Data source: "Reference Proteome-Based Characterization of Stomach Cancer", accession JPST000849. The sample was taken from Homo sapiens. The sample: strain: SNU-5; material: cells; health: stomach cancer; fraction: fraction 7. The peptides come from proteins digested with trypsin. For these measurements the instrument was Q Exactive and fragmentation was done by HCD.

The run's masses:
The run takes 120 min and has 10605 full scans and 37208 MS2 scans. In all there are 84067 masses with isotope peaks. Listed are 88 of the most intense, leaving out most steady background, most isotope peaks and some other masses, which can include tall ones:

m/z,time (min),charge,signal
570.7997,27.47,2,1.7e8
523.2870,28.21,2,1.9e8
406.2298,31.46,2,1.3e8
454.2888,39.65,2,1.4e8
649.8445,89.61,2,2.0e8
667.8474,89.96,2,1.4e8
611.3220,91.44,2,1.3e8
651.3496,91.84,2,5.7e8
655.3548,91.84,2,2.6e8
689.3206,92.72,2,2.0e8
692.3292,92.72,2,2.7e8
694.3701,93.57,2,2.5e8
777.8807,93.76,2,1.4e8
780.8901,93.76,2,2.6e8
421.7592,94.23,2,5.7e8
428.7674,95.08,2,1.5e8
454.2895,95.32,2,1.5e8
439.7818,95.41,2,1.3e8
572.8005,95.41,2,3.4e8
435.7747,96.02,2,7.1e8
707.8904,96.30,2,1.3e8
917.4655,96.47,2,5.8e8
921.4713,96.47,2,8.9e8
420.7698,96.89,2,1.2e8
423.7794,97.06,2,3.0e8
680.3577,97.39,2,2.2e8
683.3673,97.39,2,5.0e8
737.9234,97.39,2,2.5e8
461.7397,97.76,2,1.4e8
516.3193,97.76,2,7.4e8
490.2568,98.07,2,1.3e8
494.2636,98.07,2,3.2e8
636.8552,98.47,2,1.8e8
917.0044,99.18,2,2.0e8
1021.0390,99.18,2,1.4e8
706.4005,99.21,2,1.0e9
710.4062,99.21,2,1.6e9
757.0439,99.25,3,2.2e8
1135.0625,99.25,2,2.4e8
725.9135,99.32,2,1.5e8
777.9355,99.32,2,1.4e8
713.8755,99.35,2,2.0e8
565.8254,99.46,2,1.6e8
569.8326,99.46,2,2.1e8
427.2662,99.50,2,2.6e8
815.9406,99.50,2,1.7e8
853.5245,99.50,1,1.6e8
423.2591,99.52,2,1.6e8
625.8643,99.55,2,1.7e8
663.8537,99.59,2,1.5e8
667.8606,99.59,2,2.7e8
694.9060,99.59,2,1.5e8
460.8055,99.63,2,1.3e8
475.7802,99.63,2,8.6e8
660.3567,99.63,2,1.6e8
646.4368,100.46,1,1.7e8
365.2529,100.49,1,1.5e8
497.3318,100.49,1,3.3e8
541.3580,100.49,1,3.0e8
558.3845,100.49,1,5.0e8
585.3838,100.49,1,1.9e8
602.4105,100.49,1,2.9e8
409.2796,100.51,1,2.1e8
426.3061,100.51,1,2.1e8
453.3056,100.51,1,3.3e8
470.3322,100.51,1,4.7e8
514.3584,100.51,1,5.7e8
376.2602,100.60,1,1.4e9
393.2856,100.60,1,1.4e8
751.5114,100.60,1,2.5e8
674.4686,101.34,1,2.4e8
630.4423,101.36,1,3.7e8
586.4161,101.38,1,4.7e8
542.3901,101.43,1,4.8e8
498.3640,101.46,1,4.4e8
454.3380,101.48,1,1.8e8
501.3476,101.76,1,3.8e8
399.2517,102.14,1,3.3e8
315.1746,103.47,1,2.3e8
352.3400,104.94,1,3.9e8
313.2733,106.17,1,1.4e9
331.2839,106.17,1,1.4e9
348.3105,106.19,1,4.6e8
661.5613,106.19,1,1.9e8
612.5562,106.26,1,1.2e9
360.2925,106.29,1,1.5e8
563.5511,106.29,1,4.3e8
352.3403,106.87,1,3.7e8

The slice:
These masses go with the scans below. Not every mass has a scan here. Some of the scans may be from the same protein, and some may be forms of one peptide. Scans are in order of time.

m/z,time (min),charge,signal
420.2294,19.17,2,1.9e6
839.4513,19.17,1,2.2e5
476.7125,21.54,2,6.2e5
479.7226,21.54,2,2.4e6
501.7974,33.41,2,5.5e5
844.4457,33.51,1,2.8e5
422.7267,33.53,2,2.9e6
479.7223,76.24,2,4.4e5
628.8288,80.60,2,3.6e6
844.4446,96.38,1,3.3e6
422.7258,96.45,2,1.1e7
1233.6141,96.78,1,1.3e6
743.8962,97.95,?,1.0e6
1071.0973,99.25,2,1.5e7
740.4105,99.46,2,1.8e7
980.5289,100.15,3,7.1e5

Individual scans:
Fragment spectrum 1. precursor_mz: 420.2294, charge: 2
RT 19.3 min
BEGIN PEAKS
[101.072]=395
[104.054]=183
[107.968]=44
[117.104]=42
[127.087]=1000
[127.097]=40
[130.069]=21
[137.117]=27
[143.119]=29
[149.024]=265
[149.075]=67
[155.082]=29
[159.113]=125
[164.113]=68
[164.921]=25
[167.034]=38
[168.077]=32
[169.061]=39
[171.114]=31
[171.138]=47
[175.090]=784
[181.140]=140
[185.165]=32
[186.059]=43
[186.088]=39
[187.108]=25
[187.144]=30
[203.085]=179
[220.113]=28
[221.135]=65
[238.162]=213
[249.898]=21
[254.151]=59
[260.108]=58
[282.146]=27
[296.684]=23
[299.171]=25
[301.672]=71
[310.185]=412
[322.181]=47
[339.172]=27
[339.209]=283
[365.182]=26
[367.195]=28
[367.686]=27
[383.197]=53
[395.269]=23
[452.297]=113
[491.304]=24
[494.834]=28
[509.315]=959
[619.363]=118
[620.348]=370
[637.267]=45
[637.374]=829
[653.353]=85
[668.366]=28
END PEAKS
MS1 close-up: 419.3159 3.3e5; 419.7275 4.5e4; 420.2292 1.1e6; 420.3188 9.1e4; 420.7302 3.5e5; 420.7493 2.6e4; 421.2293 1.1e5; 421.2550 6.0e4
Rank 1: AMQGLTGR(+6)
Estimated confidence: secure
From: Splicing factor U2AF 65 kDa subunit (U2AF2, P26368)
Fragment matches:
181.140 → y1
238.162 → y2
339.209 → y3
452.297 → y4
509.315 → y5
637.374 → y6
203.085 → b2
164.113 → y1-NH3
221.135 → y2-NH3
322.181 → y3-NH3
491.304 → y5-H2O
619.363 → y6-H2O
620.348 → y6-NH3
310.185 → y6-H2O^2
175.090 → a2
143.119 → GL-CO internal
171.114 → GL internal
186.088 → QG internal
260.108 → MQ internal
299.171 → QGL internal
101.072 → imm Q
104.054 → imm M

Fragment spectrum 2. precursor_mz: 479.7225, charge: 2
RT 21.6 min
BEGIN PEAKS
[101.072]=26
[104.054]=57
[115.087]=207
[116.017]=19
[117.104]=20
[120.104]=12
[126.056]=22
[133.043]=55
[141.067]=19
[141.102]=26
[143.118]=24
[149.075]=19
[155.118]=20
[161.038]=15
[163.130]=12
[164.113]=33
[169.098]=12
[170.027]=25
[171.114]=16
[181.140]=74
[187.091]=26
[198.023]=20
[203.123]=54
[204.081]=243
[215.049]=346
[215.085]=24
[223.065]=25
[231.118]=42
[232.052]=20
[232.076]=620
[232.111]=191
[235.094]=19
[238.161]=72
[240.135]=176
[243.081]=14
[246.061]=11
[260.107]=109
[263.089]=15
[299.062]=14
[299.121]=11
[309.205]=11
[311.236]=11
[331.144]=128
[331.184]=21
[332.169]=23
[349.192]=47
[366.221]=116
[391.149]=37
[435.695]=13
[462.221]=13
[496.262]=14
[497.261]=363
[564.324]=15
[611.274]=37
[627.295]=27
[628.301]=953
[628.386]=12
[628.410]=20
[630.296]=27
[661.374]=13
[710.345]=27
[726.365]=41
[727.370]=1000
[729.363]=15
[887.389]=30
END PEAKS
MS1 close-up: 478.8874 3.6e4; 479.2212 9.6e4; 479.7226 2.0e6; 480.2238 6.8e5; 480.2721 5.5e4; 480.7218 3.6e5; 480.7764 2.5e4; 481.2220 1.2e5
Rank 1: AC(cam)VMMQGR(+6)
Estimated confidence: secure
From: Purine nucleoside phosphorylase (PNP, P00491)
Fragment matches:
181.140 → y1
238.161 → y2
366.221 → y3
497.261 → y4
628.301 → y5
727.370 → y6
232.076 → b2
331.144 → b3
163.130 → y1-H2O
164.113 → y1-NH3
349.192 → y3-NH3
611.274 → y5-NH3
710.345 → y6-NH3
435.695 → y7-NH3^2
204.081 → a2
203.123 → VM-CO internal
231.118 → VM internal
232.111 → C(cam)V-CO internal
235.094 → MM-CO internal
260.107 → C(cam)V internal
263.089 → MM internal
391.149 → C(cam)VM internal
101.072 → imm Q
104.054 → imm M
133.043 → imm C(cam)

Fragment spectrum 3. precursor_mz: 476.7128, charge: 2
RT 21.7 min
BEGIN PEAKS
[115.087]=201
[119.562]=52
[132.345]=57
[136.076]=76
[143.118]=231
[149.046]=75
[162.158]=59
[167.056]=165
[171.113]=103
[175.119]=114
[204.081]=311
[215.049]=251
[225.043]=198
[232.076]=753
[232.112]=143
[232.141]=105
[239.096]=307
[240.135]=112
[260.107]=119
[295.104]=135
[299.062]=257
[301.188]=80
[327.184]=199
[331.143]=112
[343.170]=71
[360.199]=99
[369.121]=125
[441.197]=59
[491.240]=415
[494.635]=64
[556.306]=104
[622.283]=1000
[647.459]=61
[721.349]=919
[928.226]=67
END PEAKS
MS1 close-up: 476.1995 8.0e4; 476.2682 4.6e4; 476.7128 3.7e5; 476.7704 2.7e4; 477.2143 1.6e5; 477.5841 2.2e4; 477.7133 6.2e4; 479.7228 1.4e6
Relative to scan 2, this peptide measures about 6.02 Da lighter. Recurring here: that scan's b2 and b3. Shifted by that mass: that scan's y1 to 175.119, y2 to 232.141, y3 to 360.199, y4 to 491.240, y5 to 622.283.
Rank 1: AC(cam)VMMQGR
Estimated confidence: secure
From: Purine nucleoside phosphorylase (PNP, P00491)
Fragment matches:
175.119 → y1
232.141 → y2
360.199 → y3
491.240 → y4
622.283 → y5
721.349 → y6
441.197 → y7^2
232.076 → b2
331.143 → b3
343.170 → y3-NH3
204.081 → a2
232.112 → C(cam)V-CO internal
260.107 → C(cam)V internal

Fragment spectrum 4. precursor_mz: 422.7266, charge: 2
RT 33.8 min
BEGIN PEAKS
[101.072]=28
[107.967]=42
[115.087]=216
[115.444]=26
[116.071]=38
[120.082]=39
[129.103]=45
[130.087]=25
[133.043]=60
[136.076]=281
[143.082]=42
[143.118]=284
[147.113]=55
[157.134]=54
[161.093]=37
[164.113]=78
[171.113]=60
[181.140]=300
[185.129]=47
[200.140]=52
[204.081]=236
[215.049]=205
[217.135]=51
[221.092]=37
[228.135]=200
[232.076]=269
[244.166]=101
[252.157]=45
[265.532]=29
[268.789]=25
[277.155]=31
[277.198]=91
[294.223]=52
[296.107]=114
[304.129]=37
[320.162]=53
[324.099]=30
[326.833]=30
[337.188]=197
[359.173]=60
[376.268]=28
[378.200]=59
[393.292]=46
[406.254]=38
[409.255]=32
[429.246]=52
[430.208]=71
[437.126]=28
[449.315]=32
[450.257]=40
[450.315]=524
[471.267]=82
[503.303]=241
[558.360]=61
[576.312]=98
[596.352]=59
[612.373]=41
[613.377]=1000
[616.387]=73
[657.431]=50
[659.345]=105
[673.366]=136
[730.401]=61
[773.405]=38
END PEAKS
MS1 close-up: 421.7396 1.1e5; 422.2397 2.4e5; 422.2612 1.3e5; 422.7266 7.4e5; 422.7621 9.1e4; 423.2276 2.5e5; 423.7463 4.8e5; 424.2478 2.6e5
Rank 1: AC(cam)YGVLR(+6)
Estimated confidence: secure
From: Small ribosomal subunit protein uS3 (RPS3, P23396)
Fragment matches:
181.140 → y1
294.223 → y2
393.292 → y3
450.315 → y4
613.377 → y5
773.405 → y6
232.076 → b2
164.113 → y1-NH3
277.198 → y2-NH3
376.268 → y3-NH3
596.352 → y5-NH3
204.081 → a2
221.092 → YG internal
296.107 → C(cam)Y-CO internal
320.162 → YGV internal
324.099 → C(cam)Y internal
133.043 → imm C(cam)
136.076 → imm Y

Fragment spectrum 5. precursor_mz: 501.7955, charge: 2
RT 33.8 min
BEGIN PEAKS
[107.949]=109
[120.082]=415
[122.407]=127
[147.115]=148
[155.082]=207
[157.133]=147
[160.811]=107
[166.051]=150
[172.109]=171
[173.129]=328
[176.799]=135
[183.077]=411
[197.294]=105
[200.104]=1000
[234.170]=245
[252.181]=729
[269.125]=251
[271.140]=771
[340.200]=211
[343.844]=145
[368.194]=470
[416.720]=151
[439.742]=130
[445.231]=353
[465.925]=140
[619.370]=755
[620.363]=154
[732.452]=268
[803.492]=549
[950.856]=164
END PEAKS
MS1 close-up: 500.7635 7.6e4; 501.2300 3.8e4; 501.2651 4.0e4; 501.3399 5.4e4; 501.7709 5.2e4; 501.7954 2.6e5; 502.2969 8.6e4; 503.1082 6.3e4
Rank 1: AQALPNGVPK(+8)
Estimated confidence: probable
From: (E3-independent) E2 ubiquitin-conjugating enzyme (UBE2O, Q9C0C9)
Fragment matches:
252.181 → y2
619.370 → y6
732.452 → y7
803.492 → y8
200.104 → b2
271.140 → b3
234.170 → y2-H2O
183.077 → b2-NH3
172.109 → a2
269.125 → PNG internal
368.194 → PNGV internal

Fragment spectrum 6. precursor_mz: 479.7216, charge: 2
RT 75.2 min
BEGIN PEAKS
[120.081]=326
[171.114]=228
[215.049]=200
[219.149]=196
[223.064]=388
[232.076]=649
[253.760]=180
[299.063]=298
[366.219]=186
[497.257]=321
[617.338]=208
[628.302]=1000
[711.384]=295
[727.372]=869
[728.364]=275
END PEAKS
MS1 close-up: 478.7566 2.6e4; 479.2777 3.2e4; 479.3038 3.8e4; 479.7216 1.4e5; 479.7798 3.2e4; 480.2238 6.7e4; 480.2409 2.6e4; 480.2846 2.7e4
The same precursor as scan 2, but 54 min later. The peaks in common include scan 2's b2, y3, y4, y5 and y6.
Rank 1: AC(cam)VMMQGR(+6)
Estimated confidence: secure
From: Purine nucleoside phosphorylase (PNP, P00491)
Fragment matches:
366.219 → y3
497.257 → y4
628.302 → y5
727.372 → y6
232.076 → b2

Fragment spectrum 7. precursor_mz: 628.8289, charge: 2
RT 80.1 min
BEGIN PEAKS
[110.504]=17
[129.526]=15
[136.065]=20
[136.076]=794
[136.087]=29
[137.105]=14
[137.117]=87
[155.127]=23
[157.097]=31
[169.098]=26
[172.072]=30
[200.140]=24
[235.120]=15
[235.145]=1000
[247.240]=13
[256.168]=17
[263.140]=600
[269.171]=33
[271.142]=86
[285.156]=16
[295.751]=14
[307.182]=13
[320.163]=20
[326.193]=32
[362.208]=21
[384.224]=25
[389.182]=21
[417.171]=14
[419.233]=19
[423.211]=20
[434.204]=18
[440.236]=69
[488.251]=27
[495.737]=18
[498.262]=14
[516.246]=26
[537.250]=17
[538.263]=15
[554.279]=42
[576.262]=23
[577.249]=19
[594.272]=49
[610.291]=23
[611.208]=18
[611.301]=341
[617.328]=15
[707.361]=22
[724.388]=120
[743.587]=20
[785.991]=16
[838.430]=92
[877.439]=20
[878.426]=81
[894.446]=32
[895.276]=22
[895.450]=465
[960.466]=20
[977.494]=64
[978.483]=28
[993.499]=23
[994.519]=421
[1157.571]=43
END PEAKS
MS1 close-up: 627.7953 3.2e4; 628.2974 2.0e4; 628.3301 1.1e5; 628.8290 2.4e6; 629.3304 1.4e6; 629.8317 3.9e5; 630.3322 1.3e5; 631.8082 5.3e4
Rank 1: VYVGNLGNNGNK(+8)
Estimated confidence: secure
From: Serine/arginine-rich splicing factor 3 (SRSF3, P84103)
Fragment matches:
155.127 → y1
269.171 → y2
326.193 → y3
440.236 → y4
554.279 → y5
611.301 → y6
724.388 → y7
838.430 → y8
895.450 → y9
994.519 → y10
263.140 → b2
362.208 → b3
419.233 → b4
137.117 → y1-H2O
423.211 → y4-NH3
537.250 → y5-NH3
594.272 → y6-NH3
707.361 → y7-NH3
878.426 → y9-NH3
977.494 → y10-NH3
516.246 → b5-NH3
235.145 → a2
157.097 → VG internal
172.072 → GN internal
271.142 → VGN internal
285.156 → GNL internal
320.163 → YVG internal
384.224 → VGNL internal
434.204 → YVGN internal
136.076 → imm Y

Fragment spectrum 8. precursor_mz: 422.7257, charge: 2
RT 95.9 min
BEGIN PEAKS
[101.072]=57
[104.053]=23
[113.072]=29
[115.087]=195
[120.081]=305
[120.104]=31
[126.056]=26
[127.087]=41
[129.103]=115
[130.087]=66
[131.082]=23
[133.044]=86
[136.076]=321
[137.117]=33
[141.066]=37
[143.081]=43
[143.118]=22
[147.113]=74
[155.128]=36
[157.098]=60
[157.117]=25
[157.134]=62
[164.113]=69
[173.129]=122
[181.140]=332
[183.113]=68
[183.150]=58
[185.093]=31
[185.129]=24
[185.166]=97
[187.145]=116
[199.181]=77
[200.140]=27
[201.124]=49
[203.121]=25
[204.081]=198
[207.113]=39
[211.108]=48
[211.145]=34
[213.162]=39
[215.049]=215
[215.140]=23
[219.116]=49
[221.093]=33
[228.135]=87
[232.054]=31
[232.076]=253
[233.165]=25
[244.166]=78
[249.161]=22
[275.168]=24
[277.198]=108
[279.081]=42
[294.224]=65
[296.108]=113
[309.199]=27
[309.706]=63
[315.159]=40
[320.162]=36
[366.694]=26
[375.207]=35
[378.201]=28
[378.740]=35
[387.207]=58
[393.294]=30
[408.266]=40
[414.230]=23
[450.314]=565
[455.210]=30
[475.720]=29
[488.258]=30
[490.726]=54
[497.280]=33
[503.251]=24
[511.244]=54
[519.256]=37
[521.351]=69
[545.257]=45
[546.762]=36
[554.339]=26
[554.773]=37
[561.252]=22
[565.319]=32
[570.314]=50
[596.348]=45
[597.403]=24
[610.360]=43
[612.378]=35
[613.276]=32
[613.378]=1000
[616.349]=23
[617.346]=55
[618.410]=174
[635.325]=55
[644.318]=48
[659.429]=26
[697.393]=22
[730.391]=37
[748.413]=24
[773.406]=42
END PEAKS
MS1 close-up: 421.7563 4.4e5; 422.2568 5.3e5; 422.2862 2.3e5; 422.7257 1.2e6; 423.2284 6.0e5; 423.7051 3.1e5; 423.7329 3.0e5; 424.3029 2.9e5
The same precursor as scan 4, but 62 min later. Recurring here: scan 4's b2, y1, y2, y3, y4, y5 and y6.
Rank 1: AC(cam)YGVLR(+6)
Estimated confidence: secure
From: Small ribosomal subunit protein uS3 (RPS3, P23396)
Fragment matches:
181.140 → y1
294.224 → y2
393.294 → y3
450.314 → y4
613.378 → y5
773.406 → y6
387.207 → y6^2
232.076 → b2
164.113 → y1-NH3
277.198 → y2-NH3
596.348 → y5-NH3
204.081 → a2
129.103 → GV-CO internal
157.098 → GV internal
185.166 → VL-CO internal
213.162 → VL internal
221.093 → YG internal
320.162 → YGV internal
133.044 → imm C(cam)
136.076 → imm Y

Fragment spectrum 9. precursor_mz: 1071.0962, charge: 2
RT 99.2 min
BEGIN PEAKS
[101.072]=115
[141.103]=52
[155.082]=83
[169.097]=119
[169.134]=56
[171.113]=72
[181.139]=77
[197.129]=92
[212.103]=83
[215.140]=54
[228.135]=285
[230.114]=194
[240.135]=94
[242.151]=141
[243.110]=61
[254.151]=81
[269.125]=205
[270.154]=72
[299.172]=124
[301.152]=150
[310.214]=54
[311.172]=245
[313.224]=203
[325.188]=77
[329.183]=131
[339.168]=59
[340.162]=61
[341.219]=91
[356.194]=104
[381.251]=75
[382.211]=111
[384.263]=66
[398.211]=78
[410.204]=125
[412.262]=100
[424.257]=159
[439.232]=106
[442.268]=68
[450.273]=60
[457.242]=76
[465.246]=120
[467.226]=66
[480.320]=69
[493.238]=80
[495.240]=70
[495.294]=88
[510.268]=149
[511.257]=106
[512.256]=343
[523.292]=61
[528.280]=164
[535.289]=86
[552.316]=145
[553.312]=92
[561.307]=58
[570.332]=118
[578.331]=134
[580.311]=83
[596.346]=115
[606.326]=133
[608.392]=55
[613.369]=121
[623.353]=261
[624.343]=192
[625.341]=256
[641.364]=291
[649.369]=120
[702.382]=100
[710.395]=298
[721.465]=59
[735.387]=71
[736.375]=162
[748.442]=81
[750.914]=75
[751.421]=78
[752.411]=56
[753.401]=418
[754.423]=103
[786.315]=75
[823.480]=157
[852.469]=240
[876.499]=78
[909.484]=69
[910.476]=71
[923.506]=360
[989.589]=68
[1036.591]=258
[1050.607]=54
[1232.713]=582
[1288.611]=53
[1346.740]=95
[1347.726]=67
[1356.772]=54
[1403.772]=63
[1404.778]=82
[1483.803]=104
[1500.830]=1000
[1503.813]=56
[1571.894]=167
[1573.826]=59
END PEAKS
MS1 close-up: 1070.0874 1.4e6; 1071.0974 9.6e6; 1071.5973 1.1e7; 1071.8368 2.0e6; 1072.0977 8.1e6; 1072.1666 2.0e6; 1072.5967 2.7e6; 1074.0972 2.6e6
Rank 1: LGGLTQAPGNPVLAVQINQDK(+8)
Estimated confidence: secure
From: Splicing factor U2AF 65 kDa subunit (U2AF2, P26368)
Fragment matches:
270.154 → y2
398.211 → y3
512.256 → y4
625.341 → y5
753.401 → y6
852.469 → y7
923.506 → y8
1036.591 → y9
1232.713 → y11
1403.772 → y13
1500.830 → y14
750.914 → y14^2
171.113 → b2
228.135 → b3
341.219 → b4
442.268 → b5
570.332 → b6
641.364 → b7
909.484 → b10
735.387 → y6-H2O
736.375 → y6-NH3
1483.803 → y14-NH3
424.257 → b5-H2O
552.316 → b6-H2O
623.353 → b7-H2O
624.343 → b7-NH3
313.224 → a4
613.369 → a7
141.103 → AP-CO internal
155.082 → PG internal
169.097 → AP internal
169.134 → PV-CO internal
197.129 → PV internal
212.103 → NP internal
215.140 → LT internal
230.114 → TQ internal
242.151 → QI internal
243.110 → NQ internal
269.125 → PGN internal
299.172 → AVQ internal
301.152 → TQA internal
310.214 → PVL internal
311.172 → NPV internal
329.183 → GGLT internal
340.162 → APGN internal
356.194 → QIN internal
381.251 → PVLA internal
465.246 → PGNPV internal
480.320 → PVLAV internal
578.331 → PGNPVL internal
101.072 → imm Q
751.421 → y14^2 iso1
1404.778 → y13 iso1

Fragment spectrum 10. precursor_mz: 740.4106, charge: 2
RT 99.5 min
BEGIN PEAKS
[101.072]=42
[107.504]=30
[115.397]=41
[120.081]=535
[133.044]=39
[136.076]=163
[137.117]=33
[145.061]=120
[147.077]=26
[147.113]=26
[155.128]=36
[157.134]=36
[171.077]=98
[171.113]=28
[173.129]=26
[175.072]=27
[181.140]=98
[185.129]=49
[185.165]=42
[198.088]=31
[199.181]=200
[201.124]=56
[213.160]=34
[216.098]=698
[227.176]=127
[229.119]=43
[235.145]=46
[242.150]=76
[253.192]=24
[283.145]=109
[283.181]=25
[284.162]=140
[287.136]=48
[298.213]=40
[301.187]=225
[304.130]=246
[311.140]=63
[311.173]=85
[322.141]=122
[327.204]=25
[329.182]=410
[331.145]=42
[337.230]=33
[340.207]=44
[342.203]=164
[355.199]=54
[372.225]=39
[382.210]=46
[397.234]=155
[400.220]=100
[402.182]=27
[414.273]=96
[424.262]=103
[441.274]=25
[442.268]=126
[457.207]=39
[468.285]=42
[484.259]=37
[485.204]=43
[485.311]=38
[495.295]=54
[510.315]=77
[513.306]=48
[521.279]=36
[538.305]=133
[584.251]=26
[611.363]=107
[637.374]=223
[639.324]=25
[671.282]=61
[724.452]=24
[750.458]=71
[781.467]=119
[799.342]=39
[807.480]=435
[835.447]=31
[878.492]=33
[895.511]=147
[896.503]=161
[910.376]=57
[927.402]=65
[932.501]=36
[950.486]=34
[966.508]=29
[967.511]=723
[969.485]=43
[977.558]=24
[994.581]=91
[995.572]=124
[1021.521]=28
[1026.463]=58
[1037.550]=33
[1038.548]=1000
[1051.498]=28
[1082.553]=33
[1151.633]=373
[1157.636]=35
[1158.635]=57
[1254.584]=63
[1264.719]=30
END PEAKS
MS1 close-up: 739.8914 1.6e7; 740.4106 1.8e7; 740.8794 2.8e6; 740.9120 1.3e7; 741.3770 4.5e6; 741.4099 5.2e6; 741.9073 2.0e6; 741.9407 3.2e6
Rank 1: SGALLAC(cam)GIVNSGVR(+6)
Estimated confidence: secure
From: 26S proteasome non-ATPase regulatory subunit 2 (PSMD2, Q13200)
Fragment matches:
181.140 → y1
337.230 → y3
424.262 → y4
538.305 → y5
637.374 → y6
750.458 → y7
807.480 → y8
967.511 → y9
484.259 → y9^2
1038.548 → y10
1151.633 → y11
1264.719 → y12
145.061 → b2
216.098 → b3
329.182 → b4
442.268 → b5
513.306 → b6
521.279 → y5-NH3
950.486 → y9-NH3
1021.521 → y10-NH3
198.088 → b3-H2O
311.173 → b4-H2O
495.295 → b6-H2O
301.187 → a4
414.273 → a5
485.311 → a6
157.134 → AL-CO internal
171.113 → GI internal
185.129 → AL internal
185.165 → IV-CO internal
199.181 → LL-CO internal
213.160 → IV internal
227.176 → LL internal
242.150 → GAL internal
298.213 → ALL internal
327.204 → IVN internal
331.145 → C(cam)GI internal
402.182 → LAC(cam)G internal
133.044 → imm C(cam)

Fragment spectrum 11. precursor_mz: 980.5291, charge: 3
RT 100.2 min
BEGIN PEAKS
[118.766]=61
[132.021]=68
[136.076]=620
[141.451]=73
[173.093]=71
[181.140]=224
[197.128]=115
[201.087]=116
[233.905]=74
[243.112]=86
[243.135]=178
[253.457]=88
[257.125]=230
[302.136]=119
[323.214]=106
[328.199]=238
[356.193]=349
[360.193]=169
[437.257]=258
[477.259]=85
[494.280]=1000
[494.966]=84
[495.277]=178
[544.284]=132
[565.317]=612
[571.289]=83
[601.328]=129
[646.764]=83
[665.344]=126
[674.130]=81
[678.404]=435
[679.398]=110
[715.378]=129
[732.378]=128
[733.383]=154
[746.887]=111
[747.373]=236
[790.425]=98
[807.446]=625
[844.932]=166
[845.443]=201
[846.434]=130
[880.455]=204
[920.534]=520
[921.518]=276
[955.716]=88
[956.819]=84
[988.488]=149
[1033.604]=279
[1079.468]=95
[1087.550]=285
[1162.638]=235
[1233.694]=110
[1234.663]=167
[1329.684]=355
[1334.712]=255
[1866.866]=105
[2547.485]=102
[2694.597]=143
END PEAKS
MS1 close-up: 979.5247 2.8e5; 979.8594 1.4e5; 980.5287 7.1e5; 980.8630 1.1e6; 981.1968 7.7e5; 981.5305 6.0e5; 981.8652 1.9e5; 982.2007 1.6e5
Rank 1: VGAGAPVYMAAVLEYLTAEILELAGNAAR(+6)
Estimated confidence: secure
From: Histone H2A type 2-A (H2AC18, Q6FI13) (or a close relative)
Fragment matches:
181.140 → y1
323.214 → y3
437.257 → y4
494.280 → y5
565.317 → y6
678.404 → y7
807.446 → y8
920.534 → y9
1033.604 → y10
1162.638 → y11
1233.694 → y12
1334.712 → y13
356.193 → b5
715.378 → b8
846.434 → b9
988.488 → b11
1087.550 → b12
1329.684 → b14
477.259 → y5-NH3
790.425 → y8-NH3
328.199 → a5
173.093 → TA internal
197.128 → PV internal
201.087 → AE internal
243.112 → AGN internal
243.135 → LE internal
257.125 → NAA internal
302.136 → TAE internal
360.193 → PVY internal
136.076 → imm Y

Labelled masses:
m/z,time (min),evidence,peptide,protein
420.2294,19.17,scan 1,AMQGLTGR(+6),U2AF2
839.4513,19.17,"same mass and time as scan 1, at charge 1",AMQGLTGR(+6),U2AF2
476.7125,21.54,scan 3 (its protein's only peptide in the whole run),AC(cam)VMMQGR,PNP (rests on one peptide)
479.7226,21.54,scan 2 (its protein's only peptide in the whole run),AC(cam)VMMQGR(+6),PNP (rests on one peptide)
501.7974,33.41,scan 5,AQALPNGVPK(+8),UBE2O
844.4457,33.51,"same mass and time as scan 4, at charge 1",AC(cam)YGVLR(+6),RPS3
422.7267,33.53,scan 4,AC(cam)YGVLR(+6),RPS3
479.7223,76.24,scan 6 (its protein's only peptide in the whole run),AC(cam)VMMQGR(+6),PNP (rests on one peptide)
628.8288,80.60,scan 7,VYVGNLGNNGNK(+8),SRSF3
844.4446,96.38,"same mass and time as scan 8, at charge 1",AC(cam)YGVLR(+6),RPS3
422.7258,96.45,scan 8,AC(cam)YGVLR(+6),RPS3
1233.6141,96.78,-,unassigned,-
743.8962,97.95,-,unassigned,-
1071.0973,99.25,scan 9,LGGLTQAPGNPVLAVQINQDK(+8),U2AF2
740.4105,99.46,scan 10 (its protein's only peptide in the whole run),SGALLAC(cam)GIVNSGVR(+6),PSMD2 (rests on one peptide)
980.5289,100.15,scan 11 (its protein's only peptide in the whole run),VGAGAPVYMAAVLEYLTAEILELAGNAAR(+6),H2AC18 (or a close relative) (rests on one peptide)

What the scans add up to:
- Scans 1 and 9: 2 peptides of Splicing factor U2AF 65 kDa subunit (U2AF2, P26368). These scans cover residues 175-195 and 445-452 of its 475 residues.